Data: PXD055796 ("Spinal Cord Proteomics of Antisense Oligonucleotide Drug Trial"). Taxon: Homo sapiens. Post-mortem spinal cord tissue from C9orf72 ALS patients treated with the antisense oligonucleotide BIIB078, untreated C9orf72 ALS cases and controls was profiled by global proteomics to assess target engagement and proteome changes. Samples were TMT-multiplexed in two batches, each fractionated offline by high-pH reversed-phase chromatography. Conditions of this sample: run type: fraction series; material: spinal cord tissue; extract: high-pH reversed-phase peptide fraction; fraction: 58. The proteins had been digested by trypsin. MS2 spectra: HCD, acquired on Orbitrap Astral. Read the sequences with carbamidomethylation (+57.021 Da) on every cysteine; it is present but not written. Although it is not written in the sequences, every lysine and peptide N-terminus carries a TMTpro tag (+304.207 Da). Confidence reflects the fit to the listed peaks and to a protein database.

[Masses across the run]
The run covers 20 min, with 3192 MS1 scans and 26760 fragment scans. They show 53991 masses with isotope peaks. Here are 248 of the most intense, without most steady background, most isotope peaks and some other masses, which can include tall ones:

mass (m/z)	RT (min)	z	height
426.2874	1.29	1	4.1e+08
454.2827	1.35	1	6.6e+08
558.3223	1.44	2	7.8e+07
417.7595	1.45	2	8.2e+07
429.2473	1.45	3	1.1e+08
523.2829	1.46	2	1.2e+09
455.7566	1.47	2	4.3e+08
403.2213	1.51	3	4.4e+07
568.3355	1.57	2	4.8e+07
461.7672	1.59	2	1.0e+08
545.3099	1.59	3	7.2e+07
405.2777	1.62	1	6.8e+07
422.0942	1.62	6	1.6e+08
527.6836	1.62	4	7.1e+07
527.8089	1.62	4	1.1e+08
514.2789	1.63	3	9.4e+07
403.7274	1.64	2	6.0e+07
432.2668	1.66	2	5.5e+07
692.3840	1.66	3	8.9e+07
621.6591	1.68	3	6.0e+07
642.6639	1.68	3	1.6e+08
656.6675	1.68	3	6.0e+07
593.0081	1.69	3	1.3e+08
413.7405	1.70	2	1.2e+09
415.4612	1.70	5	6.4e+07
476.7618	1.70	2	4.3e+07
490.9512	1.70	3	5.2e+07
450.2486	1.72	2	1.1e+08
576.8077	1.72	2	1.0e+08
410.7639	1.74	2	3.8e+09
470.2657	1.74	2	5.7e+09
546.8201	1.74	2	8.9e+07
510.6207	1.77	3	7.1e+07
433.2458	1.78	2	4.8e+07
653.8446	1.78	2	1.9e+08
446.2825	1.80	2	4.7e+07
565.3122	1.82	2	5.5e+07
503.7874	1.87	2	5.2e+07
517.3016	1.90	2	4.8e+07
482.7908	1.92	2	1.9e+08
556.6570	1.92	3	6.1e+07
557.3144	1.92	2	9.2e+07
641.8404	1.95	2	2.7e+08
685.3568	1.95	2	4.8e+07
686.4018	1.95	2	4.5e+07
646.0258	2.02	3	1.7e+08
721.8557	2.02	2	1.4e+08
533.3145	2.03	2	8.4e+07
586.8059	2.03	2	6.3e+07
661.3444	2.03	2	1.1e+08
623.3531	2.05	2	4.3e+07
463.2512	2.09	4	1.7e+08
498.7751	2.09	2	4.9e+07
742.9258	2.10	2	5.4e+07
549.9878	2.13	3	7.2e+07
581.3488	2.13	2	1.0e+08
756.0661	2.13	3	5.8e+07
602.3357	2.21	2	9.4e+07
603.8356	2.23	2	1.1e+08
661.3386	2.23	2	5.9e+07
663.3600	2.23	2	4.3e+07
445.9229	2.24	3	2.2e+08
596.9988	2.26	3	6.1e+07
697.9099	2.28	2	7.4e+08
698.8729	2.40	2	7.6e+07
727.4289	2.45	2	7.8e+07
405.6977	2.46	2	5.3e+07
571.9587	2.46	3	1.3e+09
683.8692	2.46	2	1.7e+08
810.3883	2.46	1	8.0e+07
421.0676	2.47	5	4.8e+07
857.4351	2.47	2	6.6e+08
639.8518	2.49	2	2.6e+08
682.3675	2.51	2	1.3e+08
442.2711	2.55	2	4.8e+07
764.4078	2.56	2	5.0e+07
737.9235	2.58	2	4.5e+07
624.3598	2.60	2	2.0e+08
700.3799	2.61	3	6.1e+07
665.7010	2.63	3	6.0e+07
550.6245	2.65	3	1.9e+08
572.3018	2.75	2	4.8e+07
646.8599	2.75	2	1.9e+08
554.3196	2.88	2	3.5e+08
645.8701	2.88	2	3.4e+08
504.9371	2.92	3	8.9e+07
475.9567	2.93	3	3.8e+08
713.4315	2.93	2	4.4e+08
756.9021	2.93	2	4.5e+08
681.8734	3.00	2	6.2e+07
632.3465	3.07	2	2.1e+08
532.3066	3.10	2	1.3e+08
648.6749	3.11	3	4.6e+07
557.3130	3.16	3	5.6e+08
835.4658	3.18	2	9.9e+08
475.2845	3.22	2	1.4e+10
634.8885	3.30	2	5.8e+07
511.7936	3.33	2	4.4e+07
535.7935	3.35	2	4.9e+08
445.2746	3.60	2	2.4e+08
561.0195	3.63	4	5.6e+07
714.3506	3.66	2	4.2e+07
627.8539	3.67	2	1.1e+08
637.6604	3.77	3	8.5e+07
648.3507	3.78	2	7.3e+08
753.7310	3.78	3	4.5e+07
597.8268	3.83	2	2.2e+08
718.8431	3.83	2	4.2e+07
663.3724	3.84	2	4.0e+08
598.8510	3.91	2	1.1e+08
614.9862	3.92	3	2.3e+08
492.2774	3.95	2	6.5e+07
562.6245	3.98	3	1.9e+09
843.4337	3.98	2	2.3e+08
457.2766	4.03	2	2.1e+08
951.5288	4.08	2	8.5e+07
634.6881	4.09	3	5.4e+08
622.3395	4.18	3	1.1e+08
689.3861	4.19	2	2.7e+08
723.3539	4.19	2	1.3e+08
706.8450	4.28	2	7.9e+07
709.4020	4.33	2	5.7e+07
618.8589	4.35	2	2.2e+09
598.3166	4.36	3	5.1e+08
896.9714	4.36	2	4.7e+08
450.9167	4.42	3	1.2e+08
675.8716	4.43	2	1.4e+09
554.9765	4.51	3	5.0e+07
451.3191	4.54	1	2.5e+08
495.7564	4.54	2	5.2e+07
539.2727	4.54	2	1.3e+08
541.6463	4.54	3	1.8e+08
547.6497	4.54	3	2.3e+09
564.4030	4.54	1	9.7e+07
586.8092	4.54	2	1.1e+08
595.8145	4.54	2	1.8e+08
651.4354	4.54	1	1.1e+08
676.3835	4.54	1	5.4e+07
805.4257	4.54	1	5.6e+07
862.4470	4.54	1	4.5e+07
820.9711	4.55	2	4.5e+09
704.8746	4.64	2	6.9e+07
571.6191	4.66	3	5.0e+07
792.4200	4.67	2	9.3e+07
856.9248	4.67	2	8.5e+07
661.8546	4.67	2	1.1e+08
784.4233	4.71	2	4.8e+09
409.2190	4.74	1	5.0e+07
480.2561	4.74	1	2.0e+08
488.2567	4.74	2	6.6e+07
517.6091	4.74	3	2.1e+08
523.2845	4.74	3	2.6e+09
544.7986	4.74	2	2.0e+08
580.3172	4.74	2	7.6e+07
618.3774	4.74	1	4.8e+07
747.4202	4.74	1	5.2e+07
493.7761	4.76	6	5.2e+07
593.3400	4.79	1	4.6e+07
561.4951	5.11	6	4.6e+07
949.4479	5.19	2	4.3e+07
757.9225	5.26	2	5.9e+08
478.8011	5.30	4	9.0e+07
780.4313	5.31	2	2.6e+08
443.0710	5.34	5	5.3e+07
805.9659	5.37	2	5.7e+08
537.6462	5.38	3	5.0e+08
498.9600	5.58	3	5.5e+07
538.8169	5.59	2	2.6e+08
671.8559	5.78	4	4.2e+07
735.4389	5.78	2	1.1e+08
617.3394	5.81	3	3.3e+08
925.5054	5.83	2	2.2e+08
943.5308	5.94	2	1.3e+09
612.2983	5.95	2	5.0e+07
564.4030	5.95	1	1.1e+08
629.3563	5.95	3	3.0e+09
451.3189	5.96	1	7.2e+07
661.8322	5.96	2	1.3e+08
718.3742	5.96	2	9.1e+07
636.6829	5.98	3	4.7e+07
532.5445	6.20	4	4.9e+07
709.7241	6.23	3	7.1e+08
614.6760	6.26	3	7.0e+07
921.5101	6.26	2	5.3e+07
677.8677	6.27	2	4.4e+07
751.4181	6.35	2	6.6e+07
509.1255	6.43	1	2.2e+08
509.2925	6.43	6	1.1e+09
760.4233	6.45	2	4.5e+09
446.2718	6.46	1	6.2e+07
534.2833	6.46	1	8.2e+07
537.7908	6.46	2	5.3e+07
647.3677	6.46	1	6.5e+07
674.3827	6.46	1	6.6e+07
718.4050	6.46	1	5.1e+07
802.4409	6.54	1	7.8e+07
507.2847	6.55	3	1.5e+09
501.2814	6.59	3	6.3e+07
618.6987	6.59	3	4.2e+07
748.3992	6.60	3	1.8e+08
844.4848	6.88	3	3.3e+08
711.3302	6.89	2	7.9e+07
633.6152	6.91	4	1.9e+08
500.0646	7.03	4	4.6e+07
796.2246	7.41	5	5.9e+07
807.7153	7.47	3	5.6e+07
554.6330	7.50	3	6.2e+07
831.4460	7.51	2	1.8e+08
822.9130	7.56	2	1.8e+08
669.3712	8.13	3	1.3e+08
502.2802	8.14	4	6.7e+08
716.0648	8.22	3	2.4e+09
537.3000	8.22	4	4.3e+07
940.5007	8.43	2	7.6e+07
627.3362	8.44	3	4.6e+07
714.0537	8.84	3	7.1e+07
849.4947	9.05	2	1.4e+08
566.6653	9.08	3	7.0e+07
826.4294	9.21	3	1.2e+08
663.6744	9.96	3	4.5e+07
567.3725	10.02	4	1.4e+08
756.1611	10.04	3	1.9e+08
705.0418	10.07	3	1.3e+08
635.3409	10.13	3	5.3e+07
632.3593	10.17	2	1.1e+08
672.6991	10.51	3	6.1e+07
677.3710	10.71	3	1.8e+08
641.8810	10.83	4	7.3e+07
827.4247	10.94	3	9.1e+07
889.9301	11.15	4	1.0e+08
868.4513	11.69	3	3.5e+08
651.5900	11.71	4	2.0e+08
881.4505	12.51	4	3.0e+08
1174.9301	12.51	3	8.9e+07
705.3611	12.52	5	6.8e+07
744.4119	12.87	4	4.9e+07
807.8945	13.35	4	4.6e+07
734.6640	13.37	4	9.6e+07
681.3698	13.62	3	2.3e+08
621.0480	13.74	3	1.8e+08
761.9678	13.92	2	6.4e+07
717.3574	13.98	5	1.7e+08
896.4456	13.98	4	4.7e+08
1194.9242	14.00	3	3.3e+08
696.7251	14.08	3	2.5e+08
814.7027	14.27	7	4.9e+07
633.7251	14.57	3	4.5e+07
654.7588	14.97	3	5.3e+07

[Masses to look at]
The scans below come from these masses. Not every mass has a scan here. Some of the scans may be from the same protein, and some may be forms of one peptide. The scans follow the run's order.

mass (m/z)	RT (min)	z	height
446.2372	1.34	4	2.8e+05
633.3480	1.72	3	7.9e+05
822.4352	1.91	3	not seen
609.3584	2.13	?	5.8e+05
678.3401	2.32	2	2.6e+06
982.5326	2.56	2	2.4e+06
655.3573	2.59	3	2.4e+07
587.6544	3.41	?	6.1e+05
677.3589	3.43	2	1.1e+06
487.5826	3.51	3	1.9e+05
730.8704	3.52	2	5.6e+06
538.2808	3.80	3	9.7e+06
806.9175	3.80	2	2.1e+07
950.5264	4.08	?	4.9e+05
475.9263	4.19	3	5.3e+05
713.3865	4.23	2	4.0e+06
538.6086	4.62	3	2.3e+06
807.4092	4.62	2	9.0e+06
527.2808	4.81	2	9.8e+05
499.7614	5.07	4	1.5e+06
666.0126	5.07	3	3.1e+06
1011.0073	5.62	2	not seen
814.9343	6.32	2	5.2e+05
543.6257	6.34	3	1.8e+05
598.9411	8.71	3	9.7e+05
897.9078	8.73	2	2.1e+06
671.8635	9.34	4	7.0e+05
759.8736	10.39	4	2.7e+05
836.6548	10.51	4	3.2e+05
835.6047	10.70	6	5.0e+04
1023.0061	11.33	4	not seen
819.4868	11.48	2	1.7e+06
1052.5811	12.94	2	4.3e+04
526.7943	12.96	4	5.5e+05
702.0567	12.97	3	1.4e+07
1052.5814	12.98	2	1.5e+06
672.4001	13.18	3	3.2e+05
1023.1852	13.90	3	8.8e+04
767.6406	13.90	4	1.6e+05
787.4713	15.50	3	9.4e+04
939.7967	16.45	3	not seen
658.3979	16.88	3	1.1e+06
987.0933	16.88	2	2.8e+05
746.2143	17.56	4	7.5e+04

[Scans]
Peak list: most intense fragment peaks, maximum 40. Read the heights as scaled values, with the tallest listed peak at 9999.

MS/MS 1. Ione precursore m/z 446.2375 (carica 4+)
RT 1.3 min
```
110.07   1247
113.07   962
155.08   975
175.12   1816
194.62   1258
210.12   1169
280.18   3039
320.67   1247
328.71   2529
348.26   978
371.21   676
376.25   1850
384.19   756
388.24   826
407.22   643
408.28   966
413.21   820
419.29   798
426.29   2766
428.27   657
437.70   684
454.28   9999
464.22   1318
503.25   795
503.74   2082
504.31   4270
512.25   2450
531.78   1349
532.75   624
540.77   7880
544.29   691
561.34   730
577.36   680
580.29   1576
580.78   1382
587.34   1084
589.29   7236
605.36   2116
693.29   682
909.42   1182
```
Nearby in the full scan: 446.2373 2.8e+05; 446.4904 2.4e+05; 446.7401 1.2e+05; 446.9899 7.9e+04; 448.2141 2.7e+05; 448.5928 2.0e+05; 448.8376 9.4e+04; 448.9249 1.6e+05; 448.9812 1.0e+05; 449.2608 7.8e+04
Best candidate: AAGTPGPTGQHDGRR
Conf.: 98%
Marked peaks: imm. H 110.07, PG internal 155.08, y1 175.12, y3++ 194.62, y5++ 320.67, a1 348.26, y3-NH3 371.21, b1 376.25, PTGQ internal 384.19, y3 388.24, y7++ 413.21, a2 419.29, y9-H2O++ 503.25, y9-NH3++ 503.74, b3 504.31, y9++ 512.25, y10++ 540.77, a4 577.36, y11-H2O++ 580.29, y11-NH3++ 580.78, b4-H2O 587.34, y11++ 589.29, b4 605.36, y8-NH3 909.42

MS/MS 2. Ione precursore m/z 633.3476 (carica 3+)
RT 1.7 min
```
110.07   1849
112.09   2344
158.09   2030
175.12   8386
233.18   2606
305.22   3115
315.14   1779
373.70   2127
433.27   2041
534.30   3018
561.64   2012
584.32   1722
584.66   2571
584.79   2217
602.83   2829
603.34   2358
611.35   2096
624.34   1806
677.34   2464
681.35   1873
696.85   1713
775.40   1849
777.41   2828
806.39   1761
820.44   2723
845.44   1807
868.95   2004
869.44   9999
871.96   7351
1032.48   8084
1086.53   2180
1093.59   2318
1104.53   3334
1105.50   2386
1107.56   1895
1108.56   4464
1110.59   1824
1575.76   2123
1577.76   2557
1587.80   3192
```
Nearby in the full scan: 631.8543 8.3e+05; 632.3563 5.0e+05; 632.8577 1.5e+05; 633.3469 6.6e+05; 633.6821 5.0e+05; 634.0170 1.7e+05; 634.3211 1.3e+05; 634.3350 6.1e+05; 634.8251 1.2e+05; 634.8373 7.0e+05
Best candidate: EKPEETCAAVR
Conf.: 99%
Marked peaks: imm. R-NH3 112.09, y1-NH3 158.09, y1 175.12, tag ion 305.22, b5++ 611.35, y6 677.34, b8++ 777.41, y7 806.39, y9 1032.48

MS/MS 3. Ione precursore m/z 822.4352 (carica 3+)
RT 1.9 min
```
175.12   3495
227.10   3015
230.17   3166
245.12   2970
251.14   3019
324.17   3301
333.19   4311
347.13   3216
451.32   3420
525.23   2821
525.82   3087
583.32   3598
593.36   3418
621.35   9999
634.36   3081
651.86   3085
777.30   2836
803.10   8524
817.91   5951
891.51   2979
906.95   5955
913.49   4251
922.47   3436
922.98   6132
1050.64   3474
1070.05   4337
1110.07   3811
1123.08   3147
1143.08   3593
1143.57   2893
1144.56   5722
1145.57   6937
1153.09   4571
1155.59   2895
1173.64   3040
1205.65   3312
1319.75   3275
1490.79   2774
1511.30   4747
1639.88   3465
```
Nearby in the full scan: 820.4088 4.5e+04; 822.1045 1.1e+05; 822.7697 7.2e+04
Best candidate: TSGAPPESNPGDVKGEGTR via the M+1 peak
Conf.: 75%
Marked peaks: y1 175.12, y3 333.19, PPESN internal 525.23, y7++ 525.82, y8++ 583.32, b4 621.35, y10-NH3++ 651.86, y15-H2O++ 913.49, y15++ 922.47, y15++ isotope 922.98, y7 1050.64, b9 1145.57, y9-NH3 1205.65

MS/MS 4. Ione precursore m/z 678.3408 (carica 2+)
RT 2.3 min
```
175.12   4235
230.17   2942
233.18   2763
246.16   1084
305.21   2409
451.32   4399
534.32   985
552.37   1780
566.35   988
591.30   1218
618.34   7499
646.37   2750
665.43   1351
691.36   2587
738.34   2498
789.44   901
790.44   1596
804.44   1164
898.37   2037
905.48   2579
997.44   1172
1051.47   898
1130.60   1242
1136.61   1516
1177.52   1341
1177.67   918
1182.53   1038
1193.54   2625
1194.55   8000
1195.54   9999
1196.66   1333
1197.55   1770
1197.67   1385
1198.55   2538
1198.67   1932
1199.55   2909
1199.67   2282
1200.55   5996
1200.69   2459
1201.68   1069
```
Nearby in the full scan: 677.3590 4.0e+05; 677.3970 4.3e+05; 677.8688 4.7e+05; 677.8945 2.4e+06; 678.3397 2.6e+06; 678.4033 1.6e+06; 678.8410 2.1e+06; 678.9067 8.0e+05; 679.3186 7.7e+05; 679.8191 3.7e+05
Best candidate: SCADCVLAR
Conf.: 99%
Marked peaks: y1 175.12, y2 246.16, tag ion 305.21, y5 618.34, b4 738.34, b5 898.37, b6 997.44

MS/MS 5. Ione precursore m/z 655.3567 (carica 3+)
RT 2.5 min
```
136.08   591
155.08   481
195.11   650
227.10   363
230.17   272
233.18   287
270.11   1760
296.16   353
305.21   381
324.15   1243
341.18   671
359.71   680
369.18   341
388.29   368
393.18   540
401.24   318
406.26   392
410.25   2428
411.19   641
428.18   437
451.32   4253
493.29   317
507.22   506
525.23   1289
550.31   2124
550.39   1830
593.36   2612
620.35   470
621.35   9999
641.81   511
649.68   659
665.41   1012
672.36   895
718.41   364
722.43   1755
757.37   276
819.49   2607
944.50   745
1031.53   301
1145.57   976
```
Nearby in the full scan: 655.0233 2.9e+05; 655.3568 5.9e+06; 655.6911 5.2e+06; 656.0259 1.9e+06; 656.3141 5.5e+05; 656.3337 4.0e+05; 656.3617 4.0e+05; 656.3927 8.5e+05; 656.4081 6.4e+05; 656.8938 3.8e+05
Best candidate: TSGAPPESNPGDVK
Conf.: 99%
Marked peaks: PG internal 155.08, PP internal 195.11, PE internal 227.10, PGD internal 270.11, tag ion 305.21, PPE internal 324.15, PGDV internal 369.18, y5-H2O++ 401.24, b1 406.26, y5++ 410.25, PPES internal 411.19, PESN internal 428.18, y1 451.32, b2 493.29, PPESN internal 525.23, b3 550.31, y2 550.39, a4 593.36, b4 621.35, prec-NH3+++ 649.68, y3 665.41, y10++ 672.36, b5 718.41, y4 722.43, y5 819.49, b7 944.50, b8 1031.53, b9 1145.57

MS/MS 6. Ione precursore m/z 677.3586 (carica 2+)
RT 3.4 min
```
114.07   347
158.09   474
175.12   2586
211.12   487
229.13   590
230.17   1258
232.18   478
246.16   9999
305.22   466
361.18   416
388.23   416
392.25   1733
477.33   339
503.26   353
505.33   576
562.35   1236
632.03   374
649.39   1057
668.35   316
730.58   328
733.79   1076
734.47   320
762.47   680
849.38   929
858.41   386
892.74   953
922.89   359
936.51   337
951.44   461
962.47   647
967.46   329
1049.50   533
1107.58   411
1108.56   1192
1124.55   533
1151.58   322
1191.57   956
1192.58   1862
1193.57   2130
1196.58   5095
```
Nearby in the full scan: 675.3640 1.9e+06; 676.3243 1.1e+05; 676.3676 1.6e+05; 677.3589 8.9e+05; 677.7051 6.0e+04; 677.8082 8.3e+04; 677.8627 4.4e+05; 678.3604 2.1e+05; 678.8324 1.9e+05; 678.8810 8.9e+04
Best candidate: SIGSLCADAR
Conf.: 99%
Marked peaks: y1-NH3 158.09, y1 175.12, y2-NH3 229.13, y2 246.16, tag ion 305.22, y3 361.18, b1 392.25, a2 477.33, b2 505.33, b3 562.35, prec-H2O++ 668.35, a5 734.47, b5 762.47, y8 849.38, y9 962.47, b8 1108.56

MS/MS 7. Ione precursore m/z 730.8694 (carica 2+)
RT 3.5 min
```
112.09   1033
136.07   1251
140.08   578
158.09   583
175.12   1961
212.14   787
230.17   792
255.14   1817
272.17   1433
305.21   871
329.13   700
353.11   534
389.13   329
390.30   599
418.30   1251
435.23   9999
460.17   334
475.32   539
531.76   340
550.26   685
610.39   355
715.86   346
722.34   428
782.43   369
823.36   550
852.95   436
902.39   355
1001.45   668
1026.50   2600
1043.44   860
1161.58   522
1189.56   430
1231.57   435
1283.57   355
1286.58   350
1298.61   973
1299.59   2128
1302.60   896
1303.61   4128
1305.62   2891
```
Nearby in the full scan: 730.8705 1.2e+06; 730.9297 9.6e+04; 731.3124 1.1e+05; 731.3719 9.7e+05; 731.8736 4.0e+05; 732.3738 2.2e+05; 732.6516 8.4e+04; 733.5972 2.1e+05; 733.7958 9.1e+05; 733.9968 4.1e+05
Best candidate: IGYSGEDYPR
Conf.: 99%
Marked peaks: imm. R-NH3 112.09, imm. Y 136.07, y1-NH3 158.09, y1 175.12, y2-NH3 255.14, y2 272.17, tag ion 305.21, SGED internal 389.13, a1 390.30, b1 418.30, y3 435.23, b2 475.32, y4 550.26, a3 610.39, b5 782.43, y7 823.36, b7 1026.50, y9 1043.44, a8 1161.58, b8 1189.56

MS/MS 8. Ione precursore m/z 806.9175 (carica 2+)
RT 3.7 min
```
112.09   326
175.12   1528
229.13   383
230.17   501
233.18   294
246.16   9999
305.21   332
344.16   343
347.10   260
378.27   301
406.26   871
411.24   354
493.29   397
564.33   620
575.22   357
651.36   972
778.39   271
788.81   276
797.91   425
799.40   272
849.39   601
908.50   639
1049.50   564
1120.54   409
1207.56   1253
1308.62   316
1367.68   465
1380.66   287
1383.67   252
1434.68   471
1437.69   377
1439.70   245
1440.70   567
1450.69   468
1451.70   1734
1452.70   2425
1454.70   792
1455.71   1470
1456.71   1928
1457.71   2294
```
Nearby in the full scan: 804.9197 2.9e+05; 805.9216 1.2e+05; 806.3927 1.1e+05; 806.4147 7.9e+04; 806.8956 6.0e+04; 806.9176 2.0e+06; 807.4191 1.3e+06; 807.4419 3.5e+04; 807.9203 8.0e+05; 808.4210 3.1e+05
Against scan 6, the neutral mass is about 259.12 Da heavier. Shared peaks include that scan's y1, y2 and y8. Moved by the same mass: scan 6's b1 to 651.36 (b4 here), b8 to 1367.68 (b11 here).
Best candidate: TSASIGSLCADAR
Conf.: 99%
Marked peaks: imm. R-NH3 112.09, y1 175.12, y2-NH3 229.13, y2 246.16, tag ion 305.21, y3-NH3 344.16, CAD internal 347.10, a1 378.27, b1 406.26, b2 493.29, b3 564.33, y5-NH3 575.22, b4 651.36, prec-H2O++ 797.91, y8 849.39, b7 908.50, y10 1049.50, y11 1120.54, y12 1207.56, b11 1367.68

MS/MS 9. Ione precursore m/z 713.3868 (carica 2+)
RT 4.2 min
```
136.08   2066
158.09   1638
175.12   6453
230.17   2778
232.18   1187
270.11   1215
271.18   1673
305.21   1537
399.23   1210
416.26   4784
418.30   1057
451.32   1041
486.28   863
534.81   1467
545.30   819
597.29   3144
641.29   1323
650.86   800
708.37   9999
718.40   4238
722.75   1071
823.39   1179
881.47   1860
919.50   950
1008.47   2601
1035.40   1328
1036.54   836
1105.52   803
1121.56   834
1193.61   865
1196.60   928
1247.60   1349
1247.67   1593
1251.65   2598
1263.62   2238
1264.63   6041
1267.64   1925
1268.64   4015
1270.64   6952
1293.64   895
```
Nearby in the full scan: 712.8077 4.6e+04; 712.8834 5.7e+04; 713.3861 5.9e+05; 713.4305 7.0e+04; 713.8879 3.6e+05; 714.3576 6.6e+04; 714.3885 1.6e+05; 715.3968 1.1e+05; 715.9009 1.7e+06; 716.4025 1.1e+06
Best candidate: LGQDYEQLR
Conf.: 99%
Marked peaks: imm. Y 136.08, y1-NH3 158.09, y1 175.12, y2-NH3 271.18, tag ion 305.21, y3-NH3 399.23, y3 416.26, b1 418.30, y4 545.30, y5 708.37, b4 718.40, y6 823.39, b5 881.47, y8 1008.47, b8 1251.65

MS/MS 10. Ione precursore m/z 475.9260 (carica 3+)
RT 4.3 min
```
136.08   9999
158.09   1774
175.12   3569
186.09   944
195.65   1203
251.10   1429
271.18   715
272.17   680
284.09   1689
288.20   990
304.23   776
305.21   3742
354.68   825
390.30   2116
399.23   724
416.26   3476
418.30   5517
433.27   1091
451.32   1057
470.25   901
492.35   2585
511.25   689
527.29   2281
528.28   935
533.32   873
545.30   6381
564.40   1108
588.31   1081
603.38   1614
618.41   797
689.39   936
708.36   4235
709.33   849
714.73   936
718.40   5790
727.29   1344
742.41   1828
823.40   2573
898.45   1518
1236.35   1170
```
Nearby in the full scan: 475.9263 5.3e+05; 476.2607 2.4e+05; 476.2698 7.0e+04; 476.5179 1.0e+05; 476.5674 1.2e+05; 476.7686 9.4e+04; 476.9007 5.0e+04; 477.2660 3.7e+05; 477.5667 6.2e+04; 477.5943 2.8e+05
Same neutral mass as scan 9, at another charge and at about the same time. The peaks in common include scan 9's b1, b4, y1, y3, y4, y5 and y6.
Best candidate: LGQDYEQLR
Conf.: 99%
Marked peaks: imm. Y 136.08, y1-NH3 158.09, y1 175.12, GQ internal 186.09, y2-NH3 271.18, y2 288.20, tag ion 305.21, y5++ 354.68, a1 390.30, y3-NH3 399.23, y3 416.26, b1 418.30, prec-NH3+++ 470.25, y4-H2O 527.29, y4-NH3 528.28, y4 545.30, b3 603.38, y5 708.36, b4 718.40, y6 823.40

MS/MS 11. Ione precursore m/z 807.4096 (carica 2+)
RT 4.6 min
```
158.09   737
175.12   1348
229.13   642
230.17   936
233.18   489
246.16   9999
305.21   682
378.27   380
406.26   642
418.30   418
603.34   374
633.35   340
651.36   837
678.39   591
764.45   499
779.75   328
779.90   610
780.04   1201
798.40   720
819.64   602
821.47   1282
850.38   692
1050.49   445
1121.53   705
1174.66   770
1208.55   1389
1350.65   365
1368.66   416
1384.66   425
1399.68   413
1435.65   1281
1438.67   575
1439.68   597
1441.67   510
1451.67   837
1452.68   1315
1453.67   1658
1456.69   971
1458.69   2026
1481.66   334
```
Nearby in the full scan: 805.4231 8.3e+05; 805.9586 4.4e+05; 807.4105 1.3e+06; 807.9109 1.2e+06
Best candidate: none found

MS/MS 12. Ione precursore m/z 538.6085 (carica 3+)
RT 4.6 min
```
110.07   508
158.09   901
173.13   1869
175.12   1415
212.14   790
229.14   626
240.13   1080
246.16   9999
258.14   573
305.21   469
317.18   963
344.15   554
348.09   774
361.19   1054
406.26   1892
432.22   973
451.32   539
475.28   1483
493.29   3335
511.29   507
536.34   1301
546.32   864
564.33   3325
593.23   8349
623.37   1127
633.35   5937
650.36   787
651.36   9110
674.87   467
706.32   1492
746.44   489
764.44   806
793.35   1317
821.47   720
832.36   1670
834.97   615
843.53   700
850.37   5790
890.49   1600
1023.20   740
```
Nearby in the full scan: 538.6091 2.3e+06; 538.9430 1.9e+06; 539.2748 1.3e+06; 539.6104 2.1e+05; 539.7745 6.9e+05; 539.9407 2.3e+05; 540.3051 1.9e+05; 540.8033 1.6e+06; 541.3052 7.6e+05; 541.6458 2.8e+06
Best candidate: unknown

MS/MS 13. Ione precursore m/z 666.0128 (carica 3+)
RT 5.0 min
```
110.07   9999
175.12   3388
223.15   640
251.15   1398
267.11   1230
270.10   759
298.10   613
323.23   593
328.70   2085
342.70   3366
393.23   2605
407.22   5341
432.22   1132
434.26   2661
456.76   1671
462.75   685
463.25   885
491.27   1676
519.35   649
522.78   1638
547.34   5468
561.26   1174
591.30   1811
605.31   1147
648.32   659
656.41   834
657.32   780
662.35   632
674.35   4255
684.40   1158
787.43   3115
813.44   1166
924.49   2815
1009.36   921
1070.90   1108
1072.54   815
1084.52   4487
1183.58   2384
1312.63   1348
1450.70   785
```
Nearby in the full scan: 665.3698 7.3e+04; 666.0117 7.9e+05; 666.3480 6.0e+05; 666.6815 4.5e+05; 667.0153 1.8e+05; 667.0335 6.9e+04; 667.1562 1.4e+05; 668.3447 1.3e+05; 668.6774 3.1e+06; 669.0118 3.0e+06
Best candidate: ELHEVCHLLEQER
Conf.: 99%
Marked peaks: imm. H 110.07, y1 175.12, LH-CO internal 223.15, LH internal 251.15, HE internal 267.11, CH internal 298.10, b3++ 342.70, b4++ 407.22, y3 432.22, b1 434.26, b5++ 456.76, y7++ 462.75, a2 519.35, b2 547.34, y4 561.26, b7++ 605.31, a3 656.41, y5-NH3 657.32, y5 674.35, b3 684.40, y6 787.43, b4 813.44, y7 924.49, b6 1072.54, y8 1084.52, y9 1183.58, y10 1312.63

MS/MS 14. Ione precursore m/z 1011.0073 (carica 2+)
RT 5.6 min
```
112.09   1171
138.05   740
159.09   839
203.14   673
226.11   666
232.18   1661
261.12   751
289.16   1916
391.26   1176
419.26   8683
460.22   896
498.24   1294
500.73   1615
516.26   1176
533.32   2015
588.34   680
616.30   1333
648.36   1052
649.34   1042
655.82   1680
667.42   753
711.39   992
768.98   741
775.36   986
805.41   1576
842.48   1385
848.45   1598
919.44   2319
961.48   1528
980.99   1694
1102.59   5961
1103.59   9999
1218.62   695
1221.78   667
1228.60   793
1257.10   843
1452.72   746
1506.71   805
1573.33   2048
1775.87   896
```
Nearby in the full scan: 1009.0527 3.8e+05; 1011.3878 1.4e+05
Best candidate: NPCQDPYILTPENR
Conf.: 90%
Marked peaks: imm. R-NH3 112.09, y2 289.16, a1 391.26, b1 419.26, y4-NH3 498.24, y5 616.30, a3 648.36, y6-H2O 711.39, y7 842.48, b5 919.44, y9 1102.59

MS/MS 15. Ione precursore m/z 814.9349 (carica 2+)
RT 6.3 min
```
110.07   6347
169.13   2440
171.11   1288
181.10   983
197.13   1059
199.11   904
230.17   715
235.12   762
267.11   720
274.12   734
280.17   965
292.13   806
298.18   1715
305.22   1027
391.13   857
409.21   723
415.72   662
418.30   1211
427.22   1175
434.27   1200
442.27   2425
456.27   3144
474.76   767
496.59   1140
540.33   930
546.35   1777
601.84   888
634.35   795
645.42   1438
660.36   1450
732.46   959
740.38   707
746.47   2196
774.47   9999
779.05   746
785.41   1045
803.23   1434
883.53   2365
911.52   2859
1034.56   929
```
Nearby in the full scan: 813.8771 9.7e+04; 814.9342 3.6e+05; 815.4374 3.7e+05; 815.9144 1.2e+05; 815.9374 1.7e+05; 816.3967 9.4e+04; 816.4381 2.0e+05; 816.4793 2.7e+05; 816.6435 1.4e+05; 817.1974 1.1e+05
Best candidate: LQVEHPVTECI
Conf.: 99%
Marked peaks: imm. H 110.07, PV-CO internal 169.13, PV internal 197.13, HP internal 235.12, EH internal 267.11, y2-H2O 274.12, PVT-H2O internal 280.17, y2 292.13, PVT internal 298.18, PVTE internal 427.22, b5++ 456.27, b2 546.35, b3 645.42, b9-H2O++ 660.36, b10-H2O++ 740.38, a4 746.47, b4 774.47, a5 883.53, b5 911.52

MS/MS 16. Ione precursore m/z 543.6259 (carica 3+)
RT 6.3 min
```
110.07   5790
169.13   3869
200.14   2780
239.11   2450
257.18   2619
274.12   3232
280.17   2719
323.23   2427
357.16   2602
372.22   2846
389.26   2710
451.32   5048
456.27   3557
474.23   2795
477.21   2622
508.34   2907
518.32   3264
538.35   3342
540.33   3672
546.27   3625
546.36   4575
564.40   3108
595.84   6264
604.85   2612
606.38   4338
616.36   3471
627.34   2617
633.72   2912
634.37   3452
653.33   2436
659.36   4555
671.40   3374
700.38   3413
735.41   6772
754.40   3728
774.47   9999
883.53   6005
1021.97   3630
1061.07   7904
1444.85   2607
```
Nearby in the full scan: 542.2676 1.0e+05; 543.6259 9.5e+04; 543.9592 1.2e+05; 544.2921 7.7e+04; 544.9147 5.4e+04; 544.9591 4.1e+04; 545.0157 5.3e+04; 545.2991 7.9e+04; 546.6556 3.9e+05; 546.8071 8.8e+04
Same neutral mass as scan 15, in a different charge state and at about the same time. The peaks in common include scan 15's b2, b4 and b5++.
Best candidate: LQVEHPVTECI
Conf.: 60%
Marked peaks: imm. H 110.07, y2-H2O 274.12, b5++ 456.27, b2 546.36, b8-H2O++ 595.84, b8++ 604.85, b4 774.47

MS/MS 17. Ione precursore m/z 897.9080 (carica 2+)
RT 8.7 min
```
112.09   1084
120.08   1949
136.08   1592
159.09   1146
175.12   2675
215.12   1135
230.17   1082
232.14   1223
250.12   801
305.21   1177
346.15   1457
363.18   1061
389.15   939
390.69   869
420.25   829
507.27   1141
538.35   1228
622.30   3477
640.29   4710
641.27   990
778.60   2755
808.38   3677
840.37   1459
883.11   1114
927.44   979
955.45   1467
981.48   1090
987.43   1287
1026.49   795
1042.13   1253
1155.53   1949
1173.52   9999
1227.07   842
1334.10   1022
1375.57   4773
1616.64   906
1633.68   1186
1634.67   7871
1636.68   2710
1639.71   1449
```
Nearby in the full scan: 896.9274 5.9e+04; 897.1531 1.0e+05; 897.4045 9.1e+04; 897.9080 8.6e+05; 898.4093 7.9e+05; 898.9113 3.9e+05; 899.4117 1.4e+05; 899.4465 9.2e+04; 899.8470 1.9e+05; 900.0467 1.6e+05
Best candidate: DSDWFAENYMGR
Conf.: 99%
Marked peaks: imm. R-NH3 112.09, imm. F 120.08, imm. Y 136.08, imm. W 159.09, y1 175.12, y2-NH3 215.12, y2 232.14, tag ion 305.21, y3-NH3 346.15, y3 363.18, SDW internal 389.15, b2 507.27, b3 622.30, y5 640.29, b4 808.38, y7 840.37, b5 955.45, y8 987.43, b6 1026.49, b7 1155.53, y9 1173.52, y11 1375.57

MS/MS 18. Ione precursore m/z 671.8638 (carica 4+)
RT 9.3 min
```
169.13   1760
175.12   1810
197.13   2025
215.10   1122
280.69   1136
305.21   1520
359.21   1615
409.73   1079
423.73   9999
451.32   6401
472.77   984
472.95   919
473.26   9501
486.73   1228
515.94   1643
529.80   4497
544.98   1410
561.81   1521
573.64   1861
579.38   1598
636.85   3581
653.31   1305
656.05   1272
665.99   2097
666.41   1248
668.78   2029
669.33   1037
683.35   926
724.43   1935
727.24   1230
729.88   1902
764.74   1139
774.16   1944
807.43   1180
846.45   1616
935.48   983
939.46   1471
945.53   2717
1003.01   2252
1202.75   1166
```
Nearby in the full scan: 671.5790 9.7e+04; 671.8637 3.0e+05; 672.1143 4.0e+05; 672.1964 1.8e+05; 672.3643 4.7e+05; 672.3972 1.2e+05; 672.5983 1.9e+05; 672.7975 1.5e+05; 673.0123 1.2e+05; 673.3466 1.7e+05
Best candidate: not identified

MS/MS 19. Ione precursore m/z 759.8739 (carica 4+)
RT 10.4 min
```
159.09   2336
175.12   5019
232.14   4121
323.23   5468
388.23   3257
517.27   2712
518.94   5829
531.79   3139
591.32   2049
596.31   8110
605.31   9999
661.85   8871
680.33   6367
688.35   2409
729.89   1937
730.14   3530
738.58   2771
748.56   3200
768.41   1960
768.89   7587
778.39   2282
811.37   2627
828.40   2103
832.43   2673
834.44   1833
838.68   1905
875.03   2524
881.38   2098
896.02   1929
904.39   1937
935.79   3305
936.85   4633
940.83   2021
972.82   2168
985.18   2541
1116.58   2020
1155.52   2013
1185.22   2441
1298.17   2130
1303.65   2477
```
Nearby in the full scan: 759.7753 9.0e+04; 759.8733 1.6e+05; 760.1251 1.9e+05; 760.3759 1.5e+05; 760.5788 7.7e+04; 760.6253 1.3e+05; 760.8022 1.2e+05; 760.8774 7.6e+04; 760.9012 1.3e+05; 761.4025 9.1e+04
Best candidate: HAHLTDTEIMTLVDETNMYEGVGR
Conf.: 90%
Marked peaks: y1 175.12, y2 232.14, y4 388.23, y5 517.27, b11+++ 518.94, b7-H2O++ 531.79, b8-H2O++ 596.31, b8++ 605.31, b9++ 661.85, y6 680.33, b11-H2O++ 768.89, y7 811.37, b12++ 834.44, b22+++ 935.79, y10 1155.52

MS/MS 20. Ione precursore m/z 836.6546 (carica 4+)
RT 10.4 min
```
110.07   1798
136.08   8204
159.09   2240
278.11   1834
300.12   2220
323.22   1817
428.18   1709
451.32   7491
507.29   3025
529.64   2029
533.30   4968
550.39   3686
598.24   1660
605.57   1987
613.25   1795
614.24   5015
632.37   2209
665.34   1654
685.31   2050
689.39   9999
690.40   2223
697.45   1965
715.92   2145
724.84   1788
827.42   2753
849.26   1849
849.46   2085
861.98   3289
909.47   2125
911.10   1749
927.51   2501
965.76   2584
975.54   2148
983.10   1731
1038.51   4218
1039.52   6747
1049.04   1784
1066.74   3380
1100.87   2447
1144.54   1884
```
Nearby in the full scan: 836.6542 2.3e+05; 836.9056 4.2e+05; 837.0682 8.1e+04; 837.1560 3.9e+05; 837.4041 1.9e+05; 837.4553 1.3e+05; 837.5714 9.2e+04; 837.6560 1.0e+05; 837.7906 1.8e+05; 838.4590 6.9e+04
Best candidate: GGNVGYGEPSDQADVVMSM[Oxidation]TTDDFVK
Conf.: 55%
Close rivals: GGNVGYGEPSDQADVVM[Oxidation]SMTTDDFVK [35%]
The peaks do not settle the modification site.
Marked peaks under the best match: imm. Y 136.08, GYG internal 278.11, PSDQ internal 428.18, y1 451.32, b3 533.30, y2 550.39, PSDQAD internal 614.24, b4 632.37, b5 689.39, y3 697.45, b7 909.47, y5 927.51, b8 1038.51, y18-H2O++ 1144.54

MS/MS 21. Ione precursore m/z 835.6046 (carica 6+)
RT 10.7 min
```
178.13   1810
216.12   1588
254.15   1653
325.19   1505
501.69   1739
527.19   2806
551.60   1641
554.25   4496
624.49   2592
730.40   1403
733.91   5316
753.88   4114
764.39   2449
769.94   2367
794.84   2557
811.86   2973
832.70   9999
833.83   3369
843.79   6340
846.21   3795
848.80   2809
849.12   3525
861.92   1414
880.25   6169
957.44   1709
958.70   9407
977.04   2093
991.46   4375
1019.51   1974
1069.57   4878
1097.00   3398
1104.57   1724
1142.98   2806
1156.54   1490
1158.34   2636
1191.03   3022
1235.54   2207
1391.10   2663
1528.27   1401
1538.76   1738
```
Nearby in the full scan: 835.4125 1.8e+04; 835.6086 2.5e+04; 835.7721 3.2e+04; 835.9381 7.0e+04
Best candidate: unassigned

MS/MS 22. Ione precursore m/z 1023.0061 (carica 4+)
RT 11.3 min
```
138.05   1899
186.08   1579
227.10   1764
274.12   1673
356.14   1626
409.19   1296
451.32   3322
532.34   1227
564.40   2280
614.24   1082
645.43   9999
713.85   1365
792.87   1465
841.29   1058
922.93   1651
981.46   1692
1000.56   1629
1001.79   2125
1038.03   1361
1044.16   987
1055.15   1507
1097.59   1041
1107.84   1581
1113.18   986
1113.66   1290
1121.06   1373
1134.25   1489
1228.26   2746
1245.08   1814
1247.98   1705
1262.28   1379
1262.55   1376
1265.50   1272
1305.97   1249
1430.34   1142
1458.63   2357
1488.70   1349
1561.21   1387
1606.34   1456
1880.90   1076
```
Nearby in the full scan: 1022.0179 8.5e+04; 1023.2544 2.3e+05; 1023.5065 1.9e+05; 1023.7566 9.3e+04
Best candidate: NILPEEICNAEEDDDSNLEHLHLENNYIK
Conf.: 60%
Marked peaks: y1 451.32, b2 532.34, y2 564.40, b3 645.43, b6 1000.56, b7 1113.66, y16-NH3++ 1121.06, y22++ 1488.70

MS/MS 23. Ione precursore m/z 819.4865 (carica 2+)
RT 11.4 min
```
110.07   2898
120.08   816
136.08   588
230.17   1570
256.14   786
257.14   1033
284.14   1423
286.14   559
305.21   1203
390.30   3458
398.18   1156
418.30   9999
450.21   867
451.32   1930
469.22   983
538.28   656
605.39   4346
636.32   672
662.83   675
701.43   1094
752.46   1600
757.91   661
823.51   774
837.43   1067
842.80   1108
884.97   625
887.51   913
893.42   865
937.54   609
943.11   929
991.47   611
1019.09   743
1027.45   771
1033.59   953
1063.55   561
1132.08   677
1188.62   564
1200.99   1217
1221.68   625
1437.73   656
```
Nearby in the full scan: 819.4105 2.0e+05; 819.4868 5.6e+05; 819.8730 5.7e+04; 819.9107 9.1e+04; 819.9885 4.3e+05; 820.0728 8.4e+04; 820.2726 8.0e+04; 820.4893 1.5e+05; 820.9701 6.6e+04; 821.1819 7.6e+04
Best candidate: LPWNAFPGK
Conf.: 80%
Close rivals: IPWNAFPGK [15%]
Mass alone cannot separate the I and L versions.
Marked peaks under the best match: imm. F 120.08, PW-CO internal 256.14, PW internal 284.14, tag ion 305.21, a1 390.30, PWN internal 398.18, b1 418.30, y1 451.32, PWNA internal 469.22, y3 605.39, b3 701.43, y4 752.46, y5 823.51, y6 937.54, b6 1033.59

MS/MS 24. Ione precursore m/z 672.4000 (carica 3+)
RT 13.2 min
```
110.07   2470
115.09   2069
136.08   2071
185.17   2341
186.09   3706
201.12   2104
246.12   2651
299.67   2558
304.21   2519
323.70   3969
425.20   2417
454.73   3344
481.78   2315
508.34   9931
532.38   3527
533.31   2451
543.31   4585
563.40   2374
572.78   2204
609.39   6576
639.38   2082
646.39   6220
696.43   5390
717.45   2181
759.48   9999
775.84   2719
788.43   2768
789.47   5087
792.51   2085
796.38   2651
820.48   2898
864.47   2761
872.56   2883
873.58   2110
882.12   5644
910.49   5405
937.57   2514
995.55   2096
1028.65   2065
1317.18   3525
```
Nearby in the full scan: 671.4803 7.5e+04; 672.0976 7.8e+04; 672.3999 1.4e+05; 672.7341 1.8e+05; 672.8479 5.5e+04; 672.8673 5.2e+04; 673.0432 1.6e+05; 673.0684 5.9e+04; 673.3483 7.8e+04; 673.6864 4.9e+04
Best candidate: PMILLVGQYSTGK
Conf.: 99%
Marked peaks: imm. Y 136.08, y2 508.34, b2 533.31, y3 609.39, b3 646.39, y4 696.43, b4 759.48, b5 872.56, b7 1028.65

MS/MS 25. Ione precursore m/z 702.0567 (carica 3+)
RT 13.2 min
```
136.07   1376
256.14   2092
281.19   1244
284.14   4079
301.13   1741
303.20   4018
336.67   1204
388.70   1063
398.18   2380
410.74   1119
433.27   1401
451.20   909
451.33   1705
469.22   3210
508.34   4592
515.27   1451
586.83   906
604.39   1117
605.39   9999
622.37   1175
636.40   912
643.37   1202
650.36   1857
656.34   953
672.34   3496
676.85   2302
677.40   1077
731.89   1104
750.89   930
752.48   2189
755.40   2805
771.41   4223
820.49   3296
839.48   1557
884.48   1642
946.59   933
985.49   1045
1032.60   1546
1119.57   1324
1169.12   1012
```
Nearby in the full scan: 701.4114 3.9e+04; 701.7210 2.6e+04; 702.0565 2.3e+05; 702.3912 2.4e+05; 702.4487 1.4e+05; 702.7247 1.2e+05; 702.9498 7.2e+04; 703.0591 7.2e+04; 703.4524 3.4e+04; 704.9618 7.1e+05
Best candidate: M[Oxidation]YGVLPWNAFPGK
Conf.: 99%
Marked peaks: imm. Y 136.07, PW-CO internal 256.14, PW internal 284.14, WN internal 301.13, y3++ 303.20, PWN internal 398.18, y1 451.33, PWNA internal 469.22, y2 508.34, y3 605.39, b3 672.34, y4 752.48, b4 771.41, b5-CH4SO 820.49, b5 884.48

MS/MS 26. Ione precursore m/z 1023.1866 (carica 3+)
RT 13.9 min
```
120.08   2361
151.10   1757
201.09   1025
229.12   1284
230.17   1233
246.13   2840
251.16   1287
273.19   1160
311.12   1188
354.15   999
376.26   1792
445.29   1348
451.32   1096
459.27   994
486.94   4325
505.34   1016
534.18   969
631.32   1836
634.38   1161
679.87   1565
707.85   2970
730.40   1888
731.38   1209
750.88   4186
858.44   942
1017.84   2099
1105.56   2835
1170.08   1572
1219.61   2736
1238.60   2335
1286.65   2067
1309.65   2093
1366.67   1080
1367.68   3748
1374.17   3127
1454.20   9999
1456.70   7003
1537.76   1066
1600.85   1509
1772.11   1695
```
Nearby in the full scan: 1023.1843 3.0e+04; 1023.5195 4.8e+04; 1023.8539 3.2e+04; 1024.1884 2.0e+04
Best candidate: AQALDRDGNLVEDFVFDAGVGDIGNR
Conf.: 90%
Marked peaks: imm. F 120.08, b1 376.26, y4 459.27, y6 631.32, b10++ 679.87, y7 730.40, y9 858.44, b17++ 1105.56, y12 1219.61, b21-H2O++ 1238.60, y13 1366.67

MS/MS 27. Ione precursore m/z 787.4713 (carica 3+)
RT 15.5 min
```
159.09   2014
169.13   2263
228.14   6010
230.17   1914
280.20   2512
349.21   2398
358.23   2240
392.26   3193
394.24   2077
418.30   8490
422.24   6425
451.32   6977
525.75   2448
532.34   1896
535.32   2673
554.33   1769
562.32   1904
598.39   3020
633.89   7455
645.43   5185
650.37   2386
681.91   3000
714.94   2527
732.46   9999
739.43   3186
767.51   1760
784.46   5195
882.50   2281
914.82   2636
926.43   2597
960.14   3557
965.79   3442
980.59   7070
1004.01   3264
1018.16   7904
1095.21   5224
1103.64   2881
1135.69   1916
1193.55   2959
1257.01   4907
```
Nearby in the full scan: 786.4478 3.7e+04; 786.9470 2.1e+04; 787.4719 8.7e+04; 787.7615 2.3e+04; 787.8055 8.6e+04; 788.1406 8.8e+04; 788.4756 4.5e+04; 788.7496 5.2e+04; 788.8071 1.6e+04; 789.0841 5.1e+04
Best candidate: LNISPPLNLNPVWFK
Conf.: 99%
Marked peaks: imm. W 159.09, b1 418.30, PPLN internal 422.24, y1 451.32, b2 532.34, PPLNL internal 535.32, y2 598.39, b3 645.43, b4 732.46, y3 784.46, y5 980.59, b8-H2O 1135.69

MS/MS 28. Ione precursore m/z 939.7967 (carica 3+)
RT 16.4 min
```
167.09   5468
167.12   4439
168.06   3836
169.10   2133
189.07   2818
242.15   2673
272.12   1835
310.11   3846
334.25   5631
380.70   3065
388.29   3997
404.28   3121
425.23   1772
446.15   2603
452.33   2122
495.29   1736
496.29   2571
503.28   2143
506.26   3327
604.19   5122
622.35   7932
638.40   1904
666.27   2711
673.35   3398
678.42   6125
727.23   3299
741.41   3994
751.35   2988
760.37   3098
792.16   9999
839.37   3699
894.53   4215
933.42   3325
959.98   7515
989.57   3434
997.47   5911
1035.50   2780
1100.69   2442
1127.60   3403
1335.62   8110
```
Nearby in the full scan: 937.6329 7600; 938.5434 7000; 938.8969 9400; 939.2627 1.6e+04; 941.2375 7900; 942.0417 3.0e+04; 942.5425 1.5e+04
Best candidate: unknown

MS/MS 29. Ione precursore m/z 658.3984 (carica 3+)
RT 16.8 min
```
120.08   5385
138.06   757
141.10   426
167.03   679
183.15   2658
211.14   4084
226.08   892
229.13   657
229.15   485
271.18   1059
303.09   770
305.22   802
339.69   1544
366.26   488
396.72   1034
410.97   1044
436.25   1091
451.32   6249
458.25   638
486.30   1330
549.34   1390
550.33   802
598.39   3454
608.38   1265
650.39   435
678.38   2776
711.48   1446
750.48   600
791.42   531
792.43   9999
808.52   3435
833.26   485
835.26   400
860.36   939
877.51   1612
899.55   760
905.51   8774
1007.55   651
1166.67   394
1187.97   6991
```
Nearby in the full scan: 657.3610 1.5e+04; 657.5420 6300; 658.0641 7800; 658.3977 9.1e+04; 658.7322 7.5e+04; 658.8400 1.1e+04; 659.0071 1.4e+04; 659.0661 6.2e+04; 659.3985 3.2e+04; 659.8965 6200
Best candidate: MLENIFLPLFK
Conf.: 99%
Marked peaks: imm. F 120.08, LP-CO internal 183.15, LP internal 211.14, b1 436.25, y1 451.32, b2 549.34, y2 598.39, a3 650.39, b3 678.38, y3 711.48, b4 792.43, y4 808.52, b5 905.51

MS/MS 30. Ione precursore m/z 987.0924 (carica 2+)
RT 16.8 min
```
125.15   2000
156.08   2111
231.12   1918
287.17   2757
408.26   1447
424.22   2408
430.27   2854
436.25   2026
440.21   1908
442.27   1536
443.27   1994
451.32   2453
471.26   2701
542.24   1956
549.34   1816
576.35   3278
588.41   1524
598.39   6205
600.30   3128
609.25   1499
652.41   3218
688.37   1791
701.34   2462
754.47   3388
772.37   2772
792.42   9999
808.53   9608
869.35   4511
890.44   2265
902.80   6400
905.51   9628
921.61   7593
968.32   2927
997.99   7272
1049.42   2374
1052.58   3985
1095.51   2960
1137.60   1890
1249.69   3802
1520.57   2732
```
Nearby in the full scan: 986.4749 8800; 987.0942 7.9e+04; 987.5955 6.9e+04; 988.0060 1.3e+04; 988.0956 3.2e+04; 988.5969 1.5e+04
The same neutral mass as scan 29, at another charge and at about the same time. Recurring here: that scan's b1, b2, b4, b5, y1, y2 and y4.
Best candidate: MLENIFLPLFK
Conf.: 99%
Marked peaks: a1 408.26, b1 436.25, y1 451.32, b2 549.34, y2 598.39, b4 792.42, y4 808.53, b5 905.51, y5 921.61, b6 1052.58

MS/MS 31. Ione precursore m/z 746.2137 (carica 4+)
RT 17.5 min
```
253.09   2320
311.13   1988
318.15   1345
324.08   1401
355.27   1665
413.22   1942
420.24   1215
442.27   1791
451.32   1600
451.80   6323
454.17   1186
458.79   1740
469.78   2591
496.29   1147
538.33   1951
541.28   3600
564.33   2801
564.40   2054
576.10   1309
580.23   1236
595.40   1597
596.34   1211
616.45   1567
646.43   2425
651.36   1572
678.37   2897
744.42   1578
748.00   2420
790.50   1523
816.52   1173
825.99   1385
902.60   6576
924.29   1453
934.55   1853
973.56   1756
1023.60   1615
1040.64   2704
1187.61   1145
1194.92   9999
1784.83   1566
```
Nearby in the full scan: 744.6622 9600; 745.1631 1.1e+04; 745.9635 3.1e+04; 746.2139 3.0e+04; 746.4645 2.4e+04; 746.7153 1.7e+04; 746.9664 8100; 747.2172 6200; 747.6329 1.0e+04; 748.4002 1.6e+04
Best candidate: VVLSSGSGPGLDLPLVLGLPLQLK via the M+1 peak
Conf.: 90%
Marked peaks: y1 451.32, y5++ 451.80, y2 564.40, b3 616.45, y11++ 748.00, b5 790.50, y5 902.60, b7 934.55, b8-H2O 973.56

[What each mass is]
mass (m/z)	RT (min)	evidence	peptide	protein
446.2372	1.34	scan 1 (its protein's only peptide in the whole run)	AAGTPGPTGQHDGRR	GJC2 (rests on one peptide)
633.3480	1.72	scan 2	EKPEETCAAVR	CTNNA3
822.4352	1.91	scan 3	TSGAPPESNPGDVKGEGTR via the M+1 peak (uncertain)	NFASC, if the peptide is right
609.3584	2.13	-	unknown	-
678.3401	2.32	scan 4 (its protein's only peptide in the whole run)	SCADCVLAR	SEMA4C (rests on one peptide)
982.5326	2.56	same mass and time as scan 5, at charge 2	TSGAPPESNPGDVK	NFASC
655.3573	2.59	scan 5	TSGAPPESNPGDVK	NFASC
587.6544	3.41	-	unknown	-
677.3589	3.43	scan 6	SIGSLCADAR	PLP1
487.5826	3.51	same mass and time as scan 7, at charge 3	IGYSGEDYPR	NFASC
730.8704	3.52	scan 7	IGYSGEDYPR	NFASC
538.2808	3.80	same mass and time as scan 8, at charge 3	TSASIGSLCADAR	PLP1
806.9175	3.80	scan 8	TSASIGSLCADAR	PLP1
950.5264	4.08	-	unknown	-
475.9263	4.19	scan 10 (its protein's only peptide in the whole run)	LGQDYEQLR	CAPN1 (rests on one peptide)
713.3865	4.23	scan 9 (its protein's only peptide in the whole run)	LGQDYEQLR	CAPN1 (rests on one peptide)
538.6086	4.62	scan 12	unknown	-
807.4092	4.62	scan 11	unknown	-
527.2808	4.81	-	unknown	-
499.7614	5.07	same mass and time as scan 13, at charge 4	ELHEVCHLLEQER	RABEP1
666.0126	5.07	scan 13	ELHEVCHLLEQER	RABEP1
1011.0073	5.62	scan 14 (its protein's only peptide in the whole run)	NPCQDPYILTPENR	EFEMP1 (rests on one peptide)
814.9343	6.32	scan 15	LQVEHPVTECI	PCCA
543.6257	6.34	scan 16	LQVEHPVTECI (uncertain)	PCCA, if the peptide is right
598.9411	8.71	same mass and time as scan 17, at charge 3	DSDWFAENYMGR	HADHB
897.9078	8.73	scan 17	DSDWFAENYMGR	HADHB
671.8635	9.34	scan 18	unknown	-
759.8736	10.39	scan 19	HAHLTDTEIMTLVDETNMYEGVGR	PFDN1
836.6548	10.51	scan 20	GGNVGYGEPSDQADVVMSM[Oxidation]TTDDFVK (site uncertain)	HSDL2
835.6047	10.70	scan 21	unknown	-
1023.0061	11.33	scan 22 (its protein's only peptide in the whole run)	NILPEEICNAEEDDDSNLEHLHLENNYIK (uncertain)	ECM2, if the peptide is right (rests on one peptide)
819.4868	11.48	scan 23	LPWNAFPGK (I or L uncertain)	PLP1 (or a close relative)
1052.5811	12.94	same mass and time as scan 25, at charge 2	M[Oxidation]YGVLPWNAFPGK	PLP1
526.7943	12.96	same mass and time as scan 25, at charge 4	M[Oxidation]YGVLPWNAFPGK	PLP1
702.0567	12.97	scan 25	M[Oxidation]YGVLPWNAFPGK	PLP1
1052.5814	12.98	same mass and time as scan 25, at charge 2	M[Oxidation]YGVLPWNAFPGK	PLP1
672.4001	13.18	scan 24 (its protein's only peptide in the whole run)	PMILLVGQYSTGK	EHD4 (rests on one peptide)
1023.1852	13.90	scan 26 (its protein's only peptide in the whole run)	AQALDRDGNLVEDFVFDAGVGDIGNR	L2HGDH (rests on one peptide)
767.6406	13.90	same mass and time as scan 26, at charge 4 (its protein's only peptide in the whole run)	AQALDRDGNLVEDFVFDAGVGDIGNR	L2HGDH (rests on one peptide)
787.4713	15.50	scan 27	LNISPPLNLNPVWFK	HSDL2
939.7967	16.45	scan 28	unknown	-
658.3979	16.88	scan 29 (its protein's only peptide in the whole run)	MLENIFLPLFK	AMPD3 (rests on one peptide)
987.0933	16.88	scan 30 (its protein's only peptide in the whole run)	MLENIFLPLFK	AMPD3 (rests on one peptide)
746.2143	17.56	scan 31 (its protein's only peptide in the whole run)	VVLSSGSGPGLDLPLVLGLPLQLK via the M+1 peak	SHBG (rests on one peptide)

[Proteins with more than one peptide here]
- Scans 5 and 7: 2 peptides of Neurofascin (NFASC, O94856). These scans cover residues 722-735 and 817-826 of its 1347 residues. Scan 3 may belong here too.
- Scans 6, 8, 23 and 25: 4 peptides of Myelin proteolipid protein (PLP1, P60201). These scans cover residues 193-218 of its 277 residues. 1 of the peptides could also come from a close relative.
- Scans 20 and 27: 2 peptides of Hydroxysteroid dehydrogenase-like protein 2 (HSDL2, Q6YN16). These scans cover residues 149-163 and 353-378 of its 418 residues.